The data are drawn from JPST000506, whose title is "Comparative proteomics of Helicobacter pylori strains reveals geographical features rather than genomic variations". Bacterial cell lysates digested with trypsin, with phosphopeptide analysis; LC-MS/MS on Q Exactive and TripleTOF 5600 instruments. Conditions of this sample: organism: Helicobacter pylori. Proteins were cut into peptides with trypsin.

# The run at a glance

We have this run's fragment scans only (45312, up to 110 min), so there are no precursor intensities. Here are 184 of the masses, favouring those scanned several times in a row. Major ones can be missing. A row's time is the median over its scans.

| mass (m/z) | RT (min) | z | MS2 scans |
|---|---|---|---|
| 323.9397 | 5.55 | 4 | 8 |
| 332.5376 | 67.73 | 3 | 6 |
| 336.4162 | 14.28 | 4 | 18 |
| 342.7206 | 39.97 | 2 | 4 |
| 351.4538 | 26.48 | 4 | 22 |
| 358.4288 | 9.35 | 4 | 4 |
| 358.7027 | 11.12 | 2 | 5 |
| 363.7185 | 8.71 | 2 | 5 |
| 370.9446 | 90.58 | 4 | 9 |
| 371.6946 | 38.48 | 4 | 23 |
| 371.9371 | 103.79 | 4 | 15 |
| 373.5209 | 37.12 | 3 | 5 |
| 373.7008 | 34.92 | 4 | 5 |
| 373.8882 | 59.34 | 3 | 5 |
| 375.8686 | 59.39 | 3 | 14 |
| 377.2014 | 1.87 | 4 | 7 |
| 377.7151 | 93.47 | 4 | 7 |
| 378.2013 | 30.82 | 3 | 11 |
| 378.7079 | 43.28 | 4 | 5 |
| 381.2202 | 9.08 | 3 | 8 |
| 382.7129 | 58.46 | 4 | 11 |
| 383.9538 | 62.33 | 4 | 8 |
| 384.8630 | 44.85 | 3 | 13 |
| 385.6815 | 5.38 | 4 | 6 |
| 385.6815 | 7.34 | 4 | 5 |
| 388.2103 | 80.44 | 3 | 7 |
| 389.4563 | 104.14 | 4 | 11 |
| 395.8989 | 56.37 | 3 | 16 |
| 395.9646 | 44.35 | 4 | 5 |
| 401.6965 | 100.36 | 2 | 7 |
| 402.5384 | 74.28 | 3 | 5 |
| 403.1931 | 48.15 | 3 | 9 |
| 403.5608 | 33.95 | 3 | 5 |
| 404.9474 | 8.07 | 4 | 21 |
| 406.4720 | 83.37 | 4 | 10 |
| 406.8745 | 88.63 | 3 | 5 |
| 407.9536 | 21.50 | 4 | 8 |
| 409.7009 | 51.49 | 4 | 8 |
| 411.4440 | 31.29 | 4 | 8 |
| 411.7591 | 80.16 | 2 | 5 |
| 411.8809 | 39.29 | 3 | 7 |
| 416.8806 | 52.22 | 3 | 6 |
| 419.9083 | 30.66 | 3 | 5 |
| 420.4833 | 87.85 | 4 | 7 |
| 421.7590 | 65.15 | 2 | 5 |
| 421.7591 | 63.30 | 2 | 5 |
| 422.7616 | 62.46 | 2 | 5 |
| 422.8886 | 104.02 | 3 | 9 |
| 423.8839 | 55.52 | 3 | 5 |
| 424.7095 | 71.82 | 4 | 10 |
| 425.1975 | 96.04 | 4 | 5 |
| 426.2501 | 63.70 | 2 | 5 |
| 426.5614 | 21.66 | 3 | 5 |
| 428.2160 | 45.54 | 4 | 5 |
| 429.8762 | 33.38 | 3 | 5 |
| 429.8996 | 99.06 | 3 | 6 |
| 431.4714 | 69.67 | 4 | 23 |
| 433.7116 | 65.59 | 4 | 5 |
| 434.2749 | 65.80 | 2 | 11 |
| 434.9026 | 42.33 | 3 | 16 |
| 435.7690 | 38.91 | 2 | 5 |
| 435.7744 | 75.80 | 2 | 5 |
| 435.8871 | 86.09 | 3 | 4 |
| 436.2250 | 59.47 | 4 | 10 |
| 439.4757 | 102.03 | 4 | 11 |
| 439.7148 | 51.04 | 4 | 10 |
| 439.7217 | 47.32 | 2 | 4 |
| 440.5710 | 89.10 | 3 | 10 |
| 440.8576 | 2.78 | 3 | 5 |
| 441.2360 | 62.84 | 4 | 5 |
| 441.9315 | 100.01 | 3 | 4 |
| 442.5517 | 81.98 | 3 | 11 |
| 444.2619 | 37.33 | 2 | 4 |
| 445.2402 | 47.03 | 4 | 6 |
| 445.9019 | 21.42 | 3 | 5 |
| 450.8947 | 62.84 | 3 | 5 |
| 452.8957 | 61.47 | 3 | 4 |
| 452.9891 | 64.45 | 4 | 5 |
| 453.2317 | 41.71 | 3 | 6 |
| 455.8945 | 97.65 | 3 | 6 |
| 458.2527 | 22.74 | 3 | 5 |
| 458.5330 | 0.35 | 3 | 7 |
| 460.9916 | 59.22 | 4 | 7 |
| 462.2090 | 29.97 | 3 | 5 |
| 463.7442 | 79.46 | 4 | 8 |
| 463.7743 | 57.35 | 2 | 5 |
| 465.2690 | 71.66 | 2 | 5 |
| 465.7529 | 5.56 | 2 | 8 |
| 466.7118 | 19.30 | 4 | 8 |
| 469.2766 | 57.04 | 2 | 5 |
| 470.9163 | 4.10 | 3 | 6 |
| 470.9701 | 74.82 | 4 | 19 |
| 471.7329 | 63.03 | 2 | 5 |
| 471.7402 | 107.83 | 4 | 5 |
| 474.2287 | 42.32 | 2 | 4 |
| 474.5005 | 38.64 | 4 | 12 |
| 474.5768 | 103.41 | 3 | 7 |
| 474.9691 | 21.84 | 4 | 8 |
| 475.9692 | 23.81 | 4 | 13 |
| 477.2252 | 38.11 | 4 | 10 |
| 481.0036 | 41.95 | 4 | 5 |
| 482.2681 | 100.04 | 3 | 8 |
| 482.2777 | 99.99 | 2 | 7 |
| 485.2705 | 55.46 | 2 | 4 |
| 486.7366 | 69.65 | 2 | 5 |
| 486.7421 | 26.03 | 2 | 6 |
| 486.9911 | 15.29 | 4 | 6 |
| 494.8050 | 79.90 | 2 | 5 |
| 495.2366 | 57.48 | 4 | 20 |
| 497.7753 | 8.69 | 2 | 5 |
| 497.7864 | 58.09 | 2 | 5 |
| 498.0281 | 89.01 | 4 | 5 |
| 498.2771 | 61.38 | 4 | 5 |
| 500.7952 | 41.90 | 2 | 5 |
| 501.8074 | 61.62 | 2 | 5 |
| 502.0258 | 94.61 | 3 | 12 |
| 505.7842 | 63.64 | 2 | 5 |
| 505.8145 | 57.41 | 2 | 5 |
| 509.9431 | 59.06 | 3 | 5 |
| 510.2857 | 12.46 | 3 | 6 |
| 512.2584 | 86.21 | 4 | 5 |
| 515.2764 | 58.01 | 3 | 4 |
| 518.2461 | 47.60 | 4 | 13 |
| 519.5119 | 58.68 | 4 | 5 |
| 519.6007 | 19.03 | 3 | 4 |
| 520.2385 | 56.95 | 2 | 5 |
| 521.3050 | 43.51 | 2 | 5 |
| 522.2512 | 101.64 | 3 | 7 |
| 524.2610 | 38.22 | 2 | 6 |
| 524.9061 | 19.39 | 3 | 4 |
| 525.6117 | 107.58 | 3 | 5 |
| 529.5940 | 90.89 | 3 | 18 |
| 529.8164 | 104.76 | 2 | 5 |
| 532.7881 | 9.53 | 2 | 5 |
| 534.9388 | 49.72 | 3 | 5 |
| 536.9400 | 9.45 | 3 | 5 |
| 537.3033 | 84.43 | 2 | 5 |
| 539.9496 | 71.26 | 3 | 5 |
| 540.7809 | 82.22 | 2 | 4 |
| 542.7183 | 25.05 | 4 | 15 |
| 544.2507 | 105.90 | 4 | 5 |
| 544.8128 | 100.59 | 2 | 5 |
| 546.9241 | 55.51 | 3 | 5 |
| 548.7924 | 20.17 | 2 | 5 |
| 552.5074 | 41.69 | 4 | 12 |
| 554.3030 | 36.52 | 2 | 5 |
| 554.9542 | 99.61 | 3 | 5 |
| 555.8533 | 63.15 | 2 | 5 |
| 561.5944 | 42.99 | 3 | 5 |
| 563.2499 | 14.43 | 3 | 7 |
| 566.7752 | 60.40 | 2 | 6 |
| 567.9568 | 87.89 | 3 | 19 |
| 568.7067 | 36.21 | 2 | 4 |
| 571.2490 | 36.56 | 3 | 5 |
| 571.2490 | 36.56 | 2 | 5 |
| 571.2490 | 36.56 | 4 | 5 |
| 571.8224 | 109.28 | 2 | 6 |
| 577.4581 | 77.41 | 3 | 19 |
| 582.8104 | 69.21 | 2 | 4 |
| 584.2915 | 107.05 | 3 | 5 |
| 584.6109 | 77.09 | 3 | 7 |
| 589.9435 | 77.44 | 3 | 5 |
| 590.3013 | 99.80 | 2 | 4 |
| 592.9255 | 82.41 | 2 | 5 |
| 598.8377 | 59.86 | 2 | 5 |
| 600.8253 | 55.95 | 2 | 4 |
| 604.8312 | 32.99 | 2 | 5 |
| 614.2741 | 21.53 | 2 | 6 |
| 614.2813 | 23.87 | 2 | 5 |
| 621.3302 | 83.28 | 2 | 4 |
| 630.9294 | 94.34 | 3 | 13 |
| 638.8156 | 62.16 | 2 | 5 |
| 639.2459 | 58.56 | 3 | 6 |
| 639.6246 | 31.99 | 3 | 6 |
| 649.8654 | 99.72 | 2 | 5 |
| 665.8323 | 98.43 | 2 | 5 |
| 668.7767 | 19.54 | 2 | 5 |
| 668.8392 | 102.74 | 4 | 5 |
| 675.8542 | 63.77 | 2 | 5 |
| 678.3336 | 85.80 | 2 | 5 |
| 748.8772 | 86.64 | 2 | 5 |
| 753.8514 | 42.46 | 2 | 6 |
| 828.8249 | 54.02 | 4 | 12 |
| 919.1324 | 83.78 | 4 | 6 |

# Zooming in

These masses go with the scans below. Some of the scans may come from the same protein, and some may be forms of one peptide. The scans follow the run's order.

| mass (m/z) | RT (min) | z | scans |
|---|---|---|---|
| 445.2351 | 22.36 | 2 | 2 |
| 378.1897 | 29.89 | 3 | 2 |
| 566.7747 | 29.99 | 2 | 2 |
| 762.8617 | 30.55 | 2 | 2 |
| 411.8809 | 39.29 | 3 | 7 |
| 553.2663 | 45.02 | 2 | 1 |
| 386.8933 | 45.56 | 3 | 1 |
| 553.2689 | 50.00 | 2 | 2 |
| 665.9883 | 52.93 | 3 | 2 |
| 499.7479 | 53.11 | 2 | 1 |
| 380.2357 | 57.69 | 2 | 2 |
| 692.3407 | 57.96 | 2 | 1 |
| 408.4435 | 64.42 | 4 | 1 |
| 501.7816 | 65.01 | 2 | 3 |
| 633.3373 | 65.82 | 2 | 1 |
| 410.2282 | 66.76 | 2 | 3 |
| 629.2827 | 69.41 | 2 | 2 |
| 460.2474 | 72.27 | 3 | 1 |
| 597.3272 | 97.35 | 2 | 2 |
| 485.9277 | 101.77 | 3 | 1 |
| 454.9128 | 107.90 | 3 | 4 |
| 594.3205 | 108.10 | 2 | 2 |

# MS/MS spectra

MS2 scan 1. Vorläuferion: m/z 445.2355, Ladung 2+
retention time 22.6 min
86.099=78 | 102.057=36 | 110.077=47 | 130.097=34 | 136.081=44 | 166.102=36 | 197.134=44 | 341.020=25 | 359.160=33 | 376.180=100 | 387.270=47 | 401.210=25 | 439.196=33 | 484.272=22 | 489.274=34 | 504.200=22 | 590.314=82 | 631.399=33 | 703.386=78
Match: GEITLNDK, 98%
Interpreted peaks: {"376.180": "y3", "590.314": "y5", "703.386": "y6", "489.274": "y4", "359.160": "y3-NH3", "401.210": "b4"}

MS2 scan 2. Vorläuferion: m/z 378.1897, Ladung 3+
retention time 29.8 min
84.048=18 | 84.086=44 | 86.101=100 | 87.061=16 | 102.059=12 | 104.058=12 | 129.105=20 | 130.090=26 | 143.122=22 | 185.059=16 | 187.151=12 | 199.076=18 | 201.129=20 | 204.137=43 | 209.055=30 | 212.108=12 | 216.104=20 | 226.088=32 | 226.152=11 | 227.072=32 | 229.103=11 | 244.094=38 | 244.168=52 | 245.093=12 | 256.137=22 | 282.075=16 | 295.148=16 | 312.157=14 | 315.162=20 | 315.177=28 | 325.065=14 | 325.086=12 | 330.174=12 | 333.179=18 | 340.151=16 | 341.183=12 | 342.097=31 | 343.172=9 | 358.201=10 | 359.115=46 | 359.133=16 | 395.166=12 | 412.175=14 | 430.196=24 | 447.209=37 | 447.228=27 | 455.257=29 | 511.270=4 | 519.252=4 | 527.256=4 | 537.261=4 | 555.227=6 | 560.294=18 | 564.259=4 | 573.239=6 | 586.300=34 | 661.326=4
Match: NEDITINEGK, 99%
Interpreted peaks: {"359.115": "b3", "204.137": "y2", "244.094": "b2", "342.097": "b3-NH3", "447.228": "y4", "430.196": "y4-NH3", "315.162": "y3-H2O", "560.294": "y5", "333.179": "y3"}

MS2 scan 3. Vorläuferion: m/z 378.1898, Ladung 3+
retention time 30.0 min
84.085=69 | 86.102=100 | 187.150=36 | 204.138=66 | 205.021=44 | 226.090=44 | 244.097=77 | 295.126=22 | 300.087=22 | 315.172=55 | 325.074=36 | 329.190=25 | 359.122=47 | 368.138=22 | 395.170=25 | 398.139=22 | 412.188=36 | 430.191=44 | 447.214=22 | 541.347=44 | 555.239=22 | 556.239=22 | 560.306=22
Same precursor as scan 2 and at about the same time. Recurring here: scan 2's b2, b3, y2 and y5.
Match: NEDITINEGK, 99%
Interpreted peaks: {"244.097": "b2", "204.138": "y2", "315.172": "y3-H2O", "359.122": "b3", "430.191": "y4-NH3", "447.214": "y4", "555.239": "b5-H2O", "556.239": "b5-NH3", "560.306": "y5"}

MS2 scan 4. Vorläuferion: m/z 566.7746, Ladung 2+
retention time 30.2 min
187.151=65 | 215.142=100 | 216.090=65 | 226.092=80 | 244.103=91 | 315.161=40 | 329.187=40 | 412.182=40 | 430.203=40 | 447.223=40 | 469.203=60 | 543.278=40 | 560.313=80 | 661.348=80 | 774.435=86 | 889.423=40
Match: NEDITINEGK, 90%
Interpreted peaks: {"774.435": "y7", "560.313": "y5", "661.348": "y6", "315.161": "y3-H2O", "447.223": "y4", "543.278": "y5-NH3"}

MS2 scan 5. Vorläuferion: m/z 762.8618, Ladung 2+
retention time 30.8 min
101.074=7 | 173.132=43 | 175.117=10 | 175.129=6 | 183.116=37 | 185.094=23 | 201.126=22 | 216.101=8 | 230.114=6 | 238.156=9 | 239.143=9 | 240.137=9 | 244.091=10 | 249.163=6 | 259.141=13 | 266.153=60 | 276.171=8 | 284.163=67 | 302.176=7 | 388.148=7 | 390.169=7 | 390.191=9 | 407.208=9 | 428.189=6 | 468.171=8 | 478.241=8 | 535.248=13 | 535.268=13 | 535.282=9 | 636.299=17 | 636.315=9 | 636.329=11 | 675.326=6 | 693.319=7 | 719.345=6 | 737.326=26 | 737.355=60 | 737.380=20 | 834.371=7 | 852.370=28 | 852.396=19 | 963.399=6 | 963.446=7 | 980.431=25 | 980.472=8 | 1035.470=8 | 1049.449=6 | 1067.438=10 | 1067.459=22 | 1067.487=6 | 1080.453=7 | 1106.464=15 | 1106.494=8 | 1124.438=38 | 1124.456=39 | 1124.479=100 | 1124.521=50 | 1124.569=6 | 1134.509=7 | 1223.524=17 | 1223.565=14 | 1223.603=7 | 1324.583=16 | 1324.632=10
Match: VTTVGSQDTTGAMTR, 99%
Interpreted peaks: {"284.163": "b3-H2O", "737.355": "y7", "1124.521": "y11", "183.116": "b2-H2O", "980.431": "y9", "201.126": "b2", "852.396": "y8", "1223.565": "y12", "259.141": "y2-NH3", "535.268": "y5", "175.117": "y1", "1324.632": "y13", "407.208": "y3", "636.315": "y6", "276.171": "y2", "478.241": "y4", "1106.494": "y11-H2O", "834.371": "y8-H2O", "388.148": "GSQD internal", "302.176": "b3", "230.114": "TGA internal", "1049.449": "y10-H2O", "719.345": "y7-H2O", "1067.487": "y10"}

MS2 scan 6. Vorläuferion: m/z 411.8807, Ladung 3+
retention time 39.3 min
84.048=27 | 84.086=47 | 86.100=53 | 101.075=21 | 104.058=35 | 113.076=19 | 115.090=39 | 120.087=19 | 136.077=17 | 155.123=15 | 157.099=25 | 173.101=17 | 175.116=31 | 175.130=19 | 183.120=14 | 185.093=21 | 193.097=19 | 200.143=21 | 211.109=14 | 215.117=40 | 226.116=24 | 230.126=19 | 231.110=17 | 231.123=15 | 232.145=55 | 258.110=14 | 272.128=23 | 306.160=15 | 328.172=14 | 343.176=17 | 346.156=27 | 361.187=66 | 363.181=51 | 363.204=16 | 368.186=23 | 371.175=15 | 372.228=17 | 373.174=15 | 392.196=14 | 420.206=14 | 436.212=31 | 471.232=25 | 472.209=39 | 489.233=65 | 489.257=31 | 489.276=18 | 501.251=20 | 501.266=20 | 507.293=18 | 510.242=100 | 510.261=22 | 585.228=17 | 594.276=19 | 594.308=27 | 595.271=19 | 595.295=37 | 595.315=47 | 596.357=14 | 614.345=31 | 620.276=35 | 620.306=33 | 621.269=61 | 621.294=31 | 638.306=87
Match: KTAAELMQEGR, 99%
Interpreted peaks: {"361.187": "y3", "489.233": "y4", "232.145": "y2", "215.117": "y2-NH3", "472.209": "y4-NH3", "620.276": "y5", "175.116": "y1", "614.345": "b6", "471.232": "y4-H2O", "501.266": "b5", "343.176": "y3-H2O", "372.228": "b4"}

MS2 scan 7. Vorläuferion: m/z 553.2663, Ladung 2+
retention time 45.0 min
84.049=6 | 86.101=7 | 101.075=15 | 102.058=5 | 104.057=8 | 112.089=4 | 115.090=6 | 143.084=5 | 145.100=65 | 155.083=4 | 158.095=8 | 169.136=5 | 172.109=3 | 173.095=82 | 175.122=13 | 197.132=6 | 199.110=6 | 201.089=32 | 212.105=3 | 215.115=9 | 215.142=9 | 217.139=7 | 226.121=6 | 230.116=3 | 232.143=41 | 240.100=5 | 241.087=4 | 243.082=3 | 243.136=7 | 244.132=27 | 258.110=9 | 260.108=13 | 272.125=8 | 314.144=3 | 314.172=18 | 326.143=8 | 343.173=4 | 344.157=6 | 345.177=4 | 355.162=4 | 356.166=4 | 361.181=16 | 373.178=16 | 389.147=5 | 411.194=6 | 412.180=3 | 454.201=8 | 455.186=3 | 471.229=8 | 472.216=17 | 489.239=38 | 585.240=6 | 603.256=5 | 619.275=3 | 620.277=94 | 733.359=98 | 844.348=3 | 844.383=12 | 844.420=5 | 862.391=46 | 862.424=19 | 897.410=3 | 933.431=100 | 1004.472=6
Relative to scan 6, this peptide measures about 128.10 Da lighter. The peaks in common include that scan's y1, y2, y3, y4 and y5. Shifted by that mass: scan 6's b4 to 244.132 (b3 here).
Match: TAAELMQEGR, 99%
Interpreted peaks: {"933.431": "y8", "733.359": "y6", "620.277": "y5", "173.095": "b2", "145.100": "a2", "232.143": "y2", "489.239": "y4", "201.089": "AE internal", "244.132": "b3", "862.424": "y7", "314.172": "AEL internal", "472.216": "y4-NH3", "373.178": "b4", "361.181": "y3", "260.108": "MQ internal", "175.122": "y1", "844.383": "y7-H2O", "258.110": "QE internal", "215.115": "y2-NH3", "158.095": "y1-NH3", "272.125": "AAE internal", "471.229": "y4-H2O", "243.136": "EL internal", "226.121": "b3-H2O", "1004.472": "y9", "344.157": "y3-NH3", "389.147": "MQE internal", "603.256": "y5-NH3", "240.100": "QE-H2O internal", "355.162": "b4-H2O", "343.173": "y3-H2O", "345.177": "a4", "155.083": "b2-H2O", "230.116": "QE-CO internal"}

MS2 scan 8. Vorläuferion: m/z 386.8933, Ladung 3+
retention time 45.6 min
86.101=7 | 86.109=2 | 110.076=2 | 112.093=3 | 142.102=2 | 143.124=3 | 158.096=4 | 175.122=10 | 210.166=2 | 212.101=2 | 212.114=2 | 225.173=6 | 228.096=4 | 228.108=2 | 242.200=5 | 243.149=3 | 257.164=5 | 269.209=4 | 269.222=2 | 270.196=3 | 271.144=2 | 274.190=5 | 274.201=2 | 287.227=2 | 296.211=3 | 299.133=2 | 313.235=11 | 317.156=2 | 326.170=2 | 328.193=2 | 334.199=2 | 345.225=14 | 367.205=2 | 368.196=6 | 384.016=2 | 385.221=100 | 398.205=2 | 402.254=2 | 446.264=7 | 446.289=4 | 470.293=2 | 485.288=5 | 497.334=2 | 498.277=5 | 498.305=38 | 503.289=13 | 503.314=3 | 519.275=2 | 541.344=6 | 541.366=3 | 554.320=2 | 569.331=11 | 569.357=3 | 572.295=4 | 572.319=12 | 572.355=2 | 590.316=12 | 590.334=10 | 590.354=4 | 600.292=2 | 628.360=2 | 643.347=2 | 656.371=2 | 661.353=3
Match: RLDIASGTAVR, 99%
Interpreted peaks: {"385.221": "b3", "498.305": "b4", "345.225": "y3", "503.289": "y5", "572.319": "y6-H2O", "569.331": "b5", "175.122": "y1", "590.334": "y6", "446.264": "y4", "368.196": "b3-NH3", "541.344": "a5", "257.164": "y2-NH3", "242.200": "a2", "274.190": "y2", "485.288": "y5-H2O", "243.149": "y5-H2O++", "661.353": "y7", "270.196": "b2", "367.205": "b3-H2O", "643.347": "y7-H2O", "328.193": "y3-NH3", "656.371": "b6"}

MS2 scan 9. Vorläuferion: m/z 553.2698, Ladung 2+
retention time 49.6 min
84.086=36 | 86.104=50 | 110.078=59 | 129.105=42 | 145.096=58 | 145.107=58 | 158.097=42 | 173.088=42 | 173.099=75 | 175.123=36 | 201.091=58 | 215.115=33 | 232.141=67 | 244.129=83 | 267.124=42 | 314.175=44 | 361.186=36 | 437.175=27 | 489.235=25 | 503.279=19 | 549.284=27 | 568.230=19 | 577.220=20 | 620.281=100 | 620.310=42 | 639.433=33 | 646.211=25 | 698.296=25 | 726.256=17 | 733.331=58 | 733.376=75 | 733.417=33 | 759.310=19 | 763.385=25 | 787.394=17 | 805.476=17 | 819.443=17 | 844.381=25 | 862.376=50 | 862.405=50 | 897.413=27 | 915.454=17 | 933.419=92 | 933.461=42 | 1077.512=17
The same precursor as scan 7, but 5 min later. The peaks in common include that scan's b3, y2, y3, y4, y5, y6 and y7.
Match: TAAELMQEGR, 99%
Interpreted peaks: {"620.281": "y5", "244.129": "b3", "733.376": "y6", "232.141": "y2", "145.096": "a2", "862.405": "y7", "933.461": "y8", "361.186": "y3", "215.115": "y2-NH3", "844.381": "y7-H2O", "489.235": "y4"}

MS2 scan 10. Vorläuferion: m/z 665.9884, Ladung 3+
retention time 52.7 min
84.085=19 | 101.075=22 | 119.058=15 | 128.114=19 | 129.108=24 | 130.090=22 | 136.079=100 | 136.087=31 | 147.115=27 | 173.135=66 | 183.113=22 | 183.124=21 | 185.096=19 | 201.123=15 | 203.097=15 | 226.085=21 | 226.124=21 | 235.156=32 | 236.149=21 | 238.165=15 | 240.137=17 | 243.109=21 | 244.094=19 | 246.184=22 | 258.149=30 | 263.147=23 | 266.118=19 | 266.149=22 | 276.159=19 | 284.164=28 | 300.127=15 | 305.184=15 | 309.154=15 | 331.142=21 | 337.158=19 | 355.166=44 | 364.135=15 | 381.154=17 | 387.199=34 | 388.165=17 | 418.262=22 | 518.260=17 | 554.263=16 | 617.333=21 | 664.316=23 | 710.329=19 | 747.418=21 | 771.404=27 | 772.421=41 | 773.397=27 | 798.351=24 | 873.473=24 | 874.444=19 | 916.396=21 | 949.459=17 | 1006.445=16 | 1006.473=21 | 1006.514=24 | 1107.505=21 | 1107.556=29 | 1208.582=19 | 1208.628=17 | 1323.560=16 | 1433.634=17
Against scan 5, the neutral mass is about 471.23 Da heavier. Shared peaks include that scan's b2. Shifted by that mass: that scan's y2 to 747.418 (y6 here), y4 to 949.459 (y8 here), y5 to 1006.514 (y9 here), y6 to 1107.556 (y10 here), y7 to 1208.582 (y11 here).
Match: VTTVGSQDTTGAMTRDEVK, 90%
Interpreted peaks: {"1107.556": "y10", "284.164": "b3-H2O", "147.115": "y1", "1006.514": "y9", "130.090": "y1-NH3", "183.113": "b2-H2O", "246.184": "y2", "747.418": "y6", "1208.582": "y11", "949.459": "y8", "201.123": "b2"}

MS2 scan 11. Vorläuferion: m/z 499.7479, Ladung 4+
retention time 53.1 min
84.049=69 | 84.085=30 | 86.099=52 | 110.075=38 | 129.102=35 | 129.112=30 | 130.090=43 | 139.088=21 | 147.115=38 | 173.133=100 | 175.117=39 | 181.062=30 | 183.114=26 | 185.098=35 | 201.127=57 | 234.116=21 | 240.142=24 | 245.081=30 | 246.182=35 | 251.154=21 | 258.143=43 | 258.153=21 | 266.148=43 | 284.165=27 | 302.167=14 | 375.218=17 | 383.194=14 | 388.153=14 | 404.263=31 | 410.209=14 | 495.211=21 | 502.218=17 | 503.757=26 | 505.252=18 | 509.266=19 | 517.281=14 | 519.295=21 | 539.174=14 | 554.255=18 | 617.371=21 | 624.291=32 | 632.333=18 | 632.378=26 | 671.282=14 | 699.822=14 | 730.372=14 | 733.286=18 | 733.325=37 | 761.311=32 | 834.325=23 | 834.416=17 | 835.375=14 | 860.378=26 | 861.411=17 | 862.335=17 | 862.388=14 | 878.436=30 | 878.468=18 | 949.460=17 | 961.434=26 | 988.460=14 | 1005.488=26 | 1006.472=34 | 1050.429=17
Same neutral mass as scan 10, at another charge and at about the same time. Recurring here: that scan's b2, y1, y2 and y8.
Match: VTTVGSQDTTGAMTRDEVK, 90%
Interpreted peaks: {"201.127": "b2", "147.115": "y1", "129.102": "y1-H2O", "246.182": "y2", "129.112": "R immonium", "878.436": "y7", "284.165": "b3-H2O", "183.114": "b2-H2O", "503.757": "y9++", "861.411": "y7-NH3", "375.218": "y3", "949.460": "y8", "730.372": "y6-NH3", "302.167": "b3"}

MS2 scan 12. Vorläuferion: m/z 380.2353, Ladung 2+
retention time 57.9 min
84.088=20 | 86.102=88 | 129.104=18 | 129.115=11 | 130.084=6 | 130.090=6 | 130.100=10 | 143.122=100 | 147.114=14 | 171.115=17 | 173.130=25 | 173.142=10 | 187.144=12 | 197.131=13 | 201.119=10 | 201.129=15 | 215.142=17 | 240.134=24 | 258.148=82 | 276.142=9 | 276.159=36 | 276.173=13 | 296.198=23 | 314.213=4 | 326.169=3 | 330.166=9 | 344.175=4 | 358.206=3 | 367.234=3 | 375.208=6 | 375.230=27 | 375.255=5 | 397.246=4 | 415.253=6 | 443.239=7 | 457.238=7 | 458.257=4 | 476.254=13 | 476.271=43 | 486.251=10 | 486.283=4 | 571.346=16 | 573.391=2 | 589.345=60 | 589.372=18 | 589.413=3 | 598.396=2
Match: GLLTVEK, 85%
Interpreted peaks: {"143.122": "a2", "258.148": "y2-H2O", "589.345": "y5", "476.271": "y4", "276.159": "y2", "375.230": "y3", "296.198": "LTV-H2O internal", "129.104": "y1-H2O", "171.115": "b2", "571.346": "y5-H2O", "147.114": "y1", "330.166": "TVE internal", "314.213": "LTV internal", "458.257": "y4-H2O", "358.206": "y3-NH3", "367.234": "b4-H2O"}

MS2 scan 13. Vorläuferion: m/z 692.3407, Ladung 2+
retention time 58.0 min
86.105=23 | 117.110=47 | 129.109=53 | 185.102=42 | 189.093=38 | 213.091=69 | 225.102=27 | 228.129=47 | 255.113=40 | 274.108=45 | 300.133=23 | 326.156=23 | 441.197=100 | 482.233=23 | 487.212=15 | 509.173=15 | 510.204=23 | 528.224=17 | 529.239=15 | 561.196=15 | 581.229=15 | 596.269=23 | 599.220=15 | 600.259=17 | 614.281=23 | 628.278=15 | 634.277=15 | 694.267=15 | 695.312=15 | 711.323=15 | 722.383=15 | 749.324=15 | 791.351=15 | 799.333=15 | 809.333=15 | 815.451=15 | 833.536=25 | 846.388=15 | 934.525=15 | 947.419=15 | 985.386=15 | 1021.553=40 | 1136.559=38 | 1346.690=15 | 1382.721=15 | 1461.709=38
Match: no reliable match

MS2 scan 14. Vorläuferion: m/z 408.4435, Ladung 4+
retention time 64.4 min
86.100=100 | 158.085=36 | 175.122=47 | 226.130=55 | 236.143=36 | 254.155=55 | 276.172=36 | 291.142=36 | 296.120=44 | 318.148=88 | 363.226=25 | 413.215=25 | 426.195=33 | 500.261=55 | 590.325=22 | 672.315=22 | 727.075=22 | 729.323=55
Match: M(ox)GLPDTLGTGGDSHTR, 90%
Interpreted peaks: {"318.148": "b3", "500.261": "y4", "729.323": "y7", "175.122": "y1", "276.172": "y2", "672.315": "y6"}

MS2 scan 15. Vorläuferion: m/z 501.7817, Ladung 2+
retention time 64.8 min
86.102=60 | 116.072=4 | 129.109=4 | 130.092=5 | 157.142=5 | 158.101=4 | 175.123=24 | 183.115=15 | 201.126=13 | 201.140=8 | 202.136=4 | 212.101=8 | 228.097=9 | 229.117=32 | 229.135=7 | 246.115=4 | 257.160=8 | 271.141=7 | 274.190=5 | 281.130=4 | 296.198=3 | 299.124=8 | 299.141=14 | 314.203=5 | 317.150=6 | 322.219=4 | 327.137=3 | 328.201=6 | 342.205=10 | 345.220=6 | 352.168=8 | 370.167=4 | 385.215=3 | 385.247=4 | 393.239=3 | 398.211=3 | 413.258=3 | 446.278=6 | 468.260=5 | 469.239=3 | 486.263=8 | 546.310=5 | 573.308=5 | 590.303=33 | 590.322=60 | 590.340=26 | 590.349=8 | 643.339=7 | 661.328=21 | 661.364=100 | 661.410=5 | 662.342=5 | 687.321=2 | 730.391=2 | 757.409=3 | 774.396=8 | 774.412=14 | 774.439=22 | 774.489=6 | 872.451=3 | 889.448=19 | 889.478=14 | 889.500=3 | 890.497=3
Relative to scan 8, the neutral mass is about 156.11 Da lighter. Shared peaks include that scan's y2, y3, y6 and y7. Shifted by that mass: scan 8's b3 to 229.117 (b2 here), b4 to 342.205 (b3 here).
Match: LDIASGTAVR, 99%
Interpreted peaks: {"661.364": "y7", "590.322": "y6", "229.117": "b2", "774.439": "y8", "889.478": "y9", "201.126": "a2", "342.205": "b3", "257.160": "y2-NH3", "486.263": "y5-NH3", "643.339": "y7-H2O", "446.278": "y4", "345.220": "y3", "328.201": "y3-NH3", "314.203": "a3", "573.308": "y6-NH3", "274.190": "y2", "872.451": "y9-NH3", "757.409": "y8-NH3"}

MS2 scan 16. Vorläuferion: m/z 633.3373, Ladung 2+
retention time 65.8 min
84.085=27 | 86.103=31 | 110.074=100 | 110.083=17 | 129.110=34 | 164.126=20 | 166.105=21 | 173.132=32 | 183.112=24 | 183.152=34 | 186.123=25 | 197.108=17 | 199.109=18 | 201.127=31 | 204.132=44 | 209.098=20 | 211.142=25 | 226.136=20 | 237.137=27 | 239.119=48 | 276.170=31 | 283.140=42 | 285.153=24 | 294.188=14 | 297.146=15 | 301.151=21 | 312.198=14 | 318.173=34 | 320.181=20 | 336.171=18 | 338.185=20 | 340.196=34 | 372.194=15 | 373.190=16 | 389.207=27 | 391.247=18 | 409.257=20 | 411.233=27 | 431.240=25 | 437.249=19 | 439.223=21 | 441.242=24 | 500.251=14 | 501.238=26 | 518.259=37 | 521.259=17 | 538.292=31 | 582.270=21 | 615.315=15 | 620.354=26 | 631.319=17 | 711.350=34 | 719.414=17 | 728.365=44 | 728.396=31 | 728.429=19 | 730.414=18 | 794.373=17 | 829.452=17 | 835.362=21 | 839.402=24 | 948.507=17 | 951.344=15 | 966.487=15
Match: VTVHTPIEANGK, 99%
Interpreted peaks: {"110.074": "H immonium", "204.132": "y2", "518.259": "y5", "318.173": "y3", "711.350": "y7-NH3", "173.132": "a2", "201.127": "b2", "538.292": "b5", "728.396": "y7", "389.207": "y4", "501.238": "y5-NH3", "186.123": "y2-H2O", "183.112": "b2-H2O", "301.151": "y3-NH3", "437.249": "b4", "730.414": "b7-H2O", "829.452": "y8", "948.507": "b9", "966.487": "y9", "372.194": "y4-NH3", "500.251": "y5-H2O"}

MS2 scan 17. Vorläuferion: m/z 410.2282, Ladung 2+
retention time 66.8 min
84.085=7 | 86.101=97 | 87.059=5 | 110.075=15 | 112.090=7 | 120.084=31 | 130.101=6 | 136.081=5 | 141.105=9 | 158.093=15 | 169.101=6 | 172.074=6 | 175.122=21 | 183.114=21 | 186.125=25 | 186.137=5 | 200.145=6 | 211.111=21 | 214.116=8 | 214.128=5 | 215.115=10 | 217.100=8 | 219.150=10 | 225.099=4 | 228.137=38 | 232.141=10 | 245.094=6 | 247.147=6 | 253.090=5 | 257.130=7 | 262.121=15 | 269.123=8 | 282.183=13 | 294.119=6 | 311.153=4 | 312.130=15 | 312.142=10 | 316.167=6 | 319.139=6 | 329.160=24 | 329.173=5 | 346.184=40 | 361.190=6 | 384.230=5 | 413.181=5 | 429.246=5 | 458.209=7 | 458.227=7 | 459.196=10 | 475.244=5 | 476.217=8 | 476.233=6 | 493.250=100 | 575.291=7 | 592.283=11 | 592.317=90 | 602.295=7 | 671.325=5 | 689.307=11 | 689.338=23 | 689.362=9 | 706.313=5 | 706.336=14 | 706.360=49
Match: INVFNGR, 99%
Interpreted peaks: {"493.250": "y4", "592.317": "y5", "706.360": "y6", "346.184": "y3", "228.137": "b2", "120.084": "F immonium", "329.160": "y3-NH3", "689.338": "y6-NH3", "175.122": "y1", "211.111": "b2-NH3", "158.093": "y1-NH3", "262.121": "FN internal", "215.115": "y2-NH3", "219.150": "VF-CO internal", "232.141": "y2", "575.291": "y5-NH3", "247.147": "VF internal", "319.139": "FNG internal", "476.233": "y4-NH3", "361.190": "NVF internal", "475.244": "y4-H2O"}

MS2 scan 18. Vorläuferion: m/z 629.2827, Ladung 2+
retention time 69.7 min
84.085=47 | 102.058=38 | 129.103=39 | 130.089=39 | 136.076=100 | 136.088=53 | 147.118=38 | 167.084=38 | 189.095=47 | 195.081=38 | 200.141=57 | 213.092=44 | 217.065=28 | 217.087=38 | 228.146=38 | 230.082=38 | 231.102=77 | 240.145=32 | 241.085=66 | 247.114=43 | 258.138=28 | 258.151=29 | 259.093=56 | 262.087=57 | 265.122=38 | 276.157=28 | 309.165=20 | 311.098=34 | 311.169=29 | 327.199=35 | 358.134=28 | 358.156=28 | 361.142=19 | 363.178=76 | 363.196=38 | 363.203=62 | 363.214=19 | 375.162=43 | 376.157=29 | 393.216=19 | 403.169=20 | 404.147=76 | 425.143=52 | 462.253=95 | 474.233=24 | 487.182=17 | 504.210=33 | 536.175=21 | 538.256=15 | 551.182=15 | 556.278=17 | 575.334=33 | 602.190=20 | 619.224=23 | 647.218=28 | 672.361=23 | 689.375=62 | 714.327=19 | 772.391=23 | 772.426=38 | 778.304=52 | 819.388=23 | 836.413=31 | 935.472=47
Match: EEYM(ox)NLVSEK, 99%
Interpreted peaks: {"136.076": "Y immonium", "462.253": "y4", "363.178": "y3", "404.147": "b3-H2O", "241.085": "b2-H2O", "689.375": "y6", "259.093": "b2", "425.143": "YM(ox)N internal", "778.304": "b6-H2O", "935.472": "y8-CH4SO", "129.103": "y1-H2O", "327.199": "NLV internal", "575.334": "y5", "836.413": "y7", "276.157": "y2", "474.233": "M(ox)NLV internal", "672.361": "y6-NH3", "819.388": "y7-NH3", "551.182": "b4-H2O"}

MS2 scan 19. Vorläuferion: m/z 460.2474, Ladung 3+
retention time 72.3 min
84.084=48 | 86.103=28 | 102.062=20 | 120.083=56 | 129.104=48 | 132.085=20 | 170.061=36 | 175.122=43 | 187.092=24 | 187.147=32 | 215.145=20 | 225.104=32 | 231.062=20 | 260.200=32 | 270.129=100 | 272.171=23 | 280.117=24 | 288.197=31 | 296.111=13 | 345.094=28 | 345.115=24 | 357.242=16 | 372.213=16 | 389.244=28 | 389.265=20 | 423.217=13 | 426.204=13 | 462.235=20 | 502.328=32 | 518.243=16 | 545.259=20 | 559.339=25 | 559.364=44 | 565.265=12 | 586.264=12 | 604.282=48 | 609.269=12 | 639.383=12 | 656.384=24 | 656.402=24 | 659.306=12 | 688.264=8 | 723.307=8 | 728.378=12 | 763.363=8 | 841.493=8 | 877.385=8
Match: FKGEM(ox)NPGITLR, 99%
Interpreted peaks: {"120.083": "F immonium", "559.364": "y5", "175.122": "y1", "502.328": "y4", "288.197": "y2", "389.244": "y3", "656.402": "y6", "462.235": "b4", "639.383": "y6-NH3", "609.269": "b5", "659.306": "b6-CH4SO", "723.307": "b6", "877.385": "b8"}

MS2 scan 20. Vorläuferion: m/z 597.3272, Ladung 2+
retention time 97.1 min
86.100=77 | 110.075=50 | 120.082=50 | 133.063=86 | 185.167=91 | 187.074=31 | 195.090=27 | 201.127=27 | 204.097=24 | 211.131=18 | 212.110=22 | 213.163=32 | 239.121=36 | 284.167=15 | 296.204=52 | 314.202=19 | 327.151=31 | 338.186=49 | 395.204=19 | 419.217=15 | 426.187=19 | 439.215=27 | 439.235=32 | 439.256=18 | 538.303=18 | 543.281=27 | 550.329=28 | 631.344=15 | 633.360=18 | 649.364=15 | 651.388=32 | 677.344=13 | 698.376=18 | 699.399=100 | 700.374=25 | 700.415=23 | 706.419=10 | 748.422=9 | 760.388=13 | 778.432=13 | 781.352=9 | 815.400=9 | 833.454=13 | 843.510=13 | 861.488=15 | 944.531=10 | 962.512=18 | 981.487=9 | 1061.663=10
Match: LVTVHTPIEAN, 99%
Interpreted peaks: {"185.167": "a2", "133.063": "y1", "651.388": "b6", "213.163": "b2", "187.074": "y2-NH3", "550.329": "b5", "543.281": "y5", "204.097": "y2", "314.202": "b3", "633.360": "b6-H2O", "843.510": "b8-H2O", "981.487": "y9", "748.422": "b7"}

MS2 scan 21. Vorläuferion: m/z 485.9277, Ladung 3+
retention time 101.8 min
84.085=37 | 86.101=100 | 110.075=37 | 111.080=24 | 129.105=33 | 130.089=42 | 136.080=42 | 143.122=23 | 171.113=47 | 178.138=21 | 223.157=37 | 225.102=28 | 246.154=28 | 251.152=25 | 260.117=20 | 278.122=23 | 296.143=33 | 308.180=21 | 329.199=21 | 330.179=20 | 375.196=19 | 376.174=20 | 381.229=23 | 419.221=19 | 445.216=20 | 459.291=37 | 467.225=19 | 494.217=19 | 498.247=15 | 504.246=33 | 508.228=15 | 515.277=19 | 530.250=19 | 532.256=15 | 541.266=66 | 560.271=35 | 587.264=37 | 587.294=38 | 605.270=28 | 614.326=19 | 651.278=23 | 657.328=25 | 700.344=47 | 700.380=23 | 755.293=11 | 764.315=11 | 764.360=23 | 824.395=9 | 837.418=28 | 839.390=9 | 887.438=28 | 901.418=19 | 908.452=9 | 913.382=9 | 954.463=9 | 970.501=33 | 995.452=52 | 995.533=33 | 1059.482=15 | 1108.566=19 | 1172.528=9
Match: VALISAHIM(ox)EEAR, 90%
Interpreted peaks: {"171.113": "b2", "504.246": "y4", "246.154": "y2", "837.418": "y7-CH4SO", "651.278": "y5", "764.360": "y6", "530.250": "y9++", "375.196": "y3", "901.418": "y7", "1108.566": "y10-CH4SO", "1059.482": "y9", "498.247": "y9-CH4SO++", "908.452": "y8-CH4SO", "954.463": "y8-H2O"}

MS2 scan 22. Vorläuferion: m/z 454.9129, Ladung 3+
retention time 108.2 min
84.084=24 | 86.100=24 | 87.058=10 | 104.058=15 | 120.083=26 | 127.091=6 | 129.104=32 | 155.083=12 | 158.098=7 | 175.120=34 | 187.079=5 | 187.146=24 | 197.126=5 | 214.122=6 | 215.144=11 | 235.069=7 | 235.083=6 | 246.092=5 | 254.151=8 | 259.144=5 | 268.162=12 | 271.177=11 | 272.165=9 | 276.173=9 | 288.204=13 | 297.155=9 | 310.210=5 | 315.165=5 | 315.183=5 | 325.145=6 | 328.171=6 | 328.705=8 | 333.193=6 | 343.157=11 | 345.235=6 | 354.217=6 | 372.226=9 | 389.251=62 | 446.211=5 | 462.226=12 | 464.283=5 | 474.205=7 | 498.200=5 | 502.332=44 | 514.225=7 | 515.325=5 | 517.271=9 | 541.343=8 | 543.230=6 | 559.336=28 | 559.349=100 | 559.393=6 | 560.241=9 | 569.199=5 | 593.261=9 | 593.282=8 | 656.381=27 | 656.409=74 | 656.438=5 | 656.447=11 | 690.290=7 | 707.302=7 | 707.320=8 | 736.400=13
Relative to scan 19, the neutral mass is about 16.00 Da lighter. Shared peaks include that scan's b4, y1, y2, y3, y4 and y6. Shifted by that mass: that scan's b6 to 707.320.
Match: FKGEMNPGITLR, 99%
Interpreted peaks: {"559.349": "y5", "656.409": "y6", "389.251": "y3", "502.332": "y4", "175.120": "y1", "120.083": "F immonium", "288.204": "y2", "155.083": "PG internal", "462.226": "b4", "271.177": "y2-NH3", "297.155": "KGE-H2O internal", "276.173": "b2", "372.226": "y3-NH3", "328.705": "y6++", "593.282": "b5", "707.320": "b6", "541.343": "y5-H2O", "690.290": "b6-NH3", "333.193": "b3", "315.165": "KGE internal", "446.211": "KGEM internal", "259.144": "b2-NH3", "246.092": "MN internal", "315.183": "b3-H2O"}

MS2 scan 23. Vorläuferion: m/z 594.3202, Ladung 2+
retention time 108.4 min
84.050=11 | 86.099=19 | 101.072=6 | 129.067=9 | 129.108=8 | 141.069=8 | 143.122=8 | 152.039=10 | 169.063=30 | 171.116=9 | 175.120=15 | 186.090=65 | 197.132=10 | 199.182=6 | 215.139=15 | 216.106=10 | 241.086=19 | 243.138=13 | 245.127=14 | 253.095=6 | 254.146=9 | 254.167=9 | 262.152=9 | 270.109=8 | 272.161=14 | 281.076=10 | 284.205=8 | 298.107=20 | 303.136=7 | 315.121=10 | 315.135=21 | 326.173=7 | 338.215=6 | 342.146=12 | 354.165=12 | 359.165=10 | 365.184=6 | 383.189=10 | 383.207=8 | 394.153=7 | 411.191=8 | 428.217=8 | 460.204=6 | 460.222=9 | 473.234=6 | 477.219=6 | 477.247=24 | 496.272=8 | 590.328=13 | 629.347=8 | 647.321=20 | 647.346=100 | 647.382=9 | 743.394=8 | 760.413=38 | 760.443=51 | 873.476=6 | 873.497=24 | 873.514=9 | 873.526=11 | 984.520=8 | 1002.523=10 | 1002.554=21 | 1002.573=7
Match: GQELLGITNSR, 99%
Interpreted peaks: {"647.346": "y6", "186.090": "b2", "760.443": "y7", "169.063": "b2-NH3", "477.247": "y4", "315.135": "b3", "1002.554": "y9", "298.107": "b3-NH3", "86.099": "L/I immonium", "175.120": "y1", "215.139": "IT internal", "245.127": "y2-NH3", "272.161": "GIT internal", "243.138": "EL internal", "590.328": "y5", "359.165": "y3-NH3", "197.132": "IT-H2O internal", "171.116": "LG internal", "873.514": "y8", "262.152": "y2", "460.222": "y4-NH3", "411.191": "b4-NH3", "428.217": "b4", "629.347": "y6-H2O", "743.394": "y7-NH3", "101.072": "Q immonium"}

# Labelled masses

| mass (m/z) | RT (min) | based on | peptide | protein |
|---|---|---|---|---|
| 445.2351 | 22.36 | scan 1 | GEITLNDK | acnB |
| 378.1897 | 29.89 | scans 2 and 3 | NEDITINEGK | ureA |
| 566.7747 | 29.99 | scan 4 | NEDITINEGK | ureA |
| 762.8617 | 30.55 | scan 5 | VTTVGSQDTTGAMTR | acnB |
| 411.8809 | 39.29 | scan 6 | KTAAELMQEGR | ureA |
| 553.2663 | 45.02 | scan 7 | TAAELMQEGR | ureA |
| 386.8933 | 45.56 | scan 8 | RLDIASGTAVR | ureA |
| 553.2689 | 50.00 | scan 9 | TAAELMQEGR | ureA |
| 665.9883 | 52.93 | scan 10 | VTTVGSQDTTGAMTRDEVK | acnB |
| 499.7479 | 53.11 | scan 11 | VTTVGSQDTTGAMTRDEVK | acnB |
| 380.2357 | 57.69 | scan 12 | GLLTVEK | acnB |
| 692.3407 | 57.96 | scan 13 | unknown | - |
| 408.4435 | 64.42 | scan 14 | M(ox)GLPDTLGTGGDSHTR | acnB |
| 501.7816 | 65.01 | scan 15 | LDIASGTAVR | ureA |
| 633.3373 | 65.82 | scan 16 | VTVHTPIEANGK | ureA |
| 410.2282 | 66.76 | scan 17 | INVFNGR | acnB |
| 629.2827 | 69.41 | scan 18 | EEYM(ox)NLVSEK | acnB |
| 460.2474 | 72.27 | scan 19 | FKGEM(ox)NPGITLR | acnB |
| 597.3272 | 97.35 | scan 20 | LVTVHTPIEAN | ureA |
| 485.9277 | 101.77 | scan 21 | VALISAHIM(ox)EEAR | ureA |
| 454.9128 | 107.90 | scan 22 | FKGEMNPGITLR | acnB |
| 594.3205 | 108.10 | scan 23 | GQELLGITNSR | Outer membrane protein (A0A7K1NYL6) |

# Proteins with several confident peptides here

- Scans 1, 5, 10, 11, 12, 14, 17, 18, 19 and 22: 8 peptides of Aconitate hydratase B (acnB, P56418). These scans cover residues 307-314, 399-417, 477-492, 527-538, 552-558, 562-568 and 821-830 of its 852 residues.
- Scans 2, 3, 4, 6, 7, 8, 9, 15, 16, 20 and 21: 8 peptides of Urease subunit alpha (ureA, P14916). These scans cover residues 36-48, 52-62, 93-105, 115-124 and 165-175 of its 238 residues.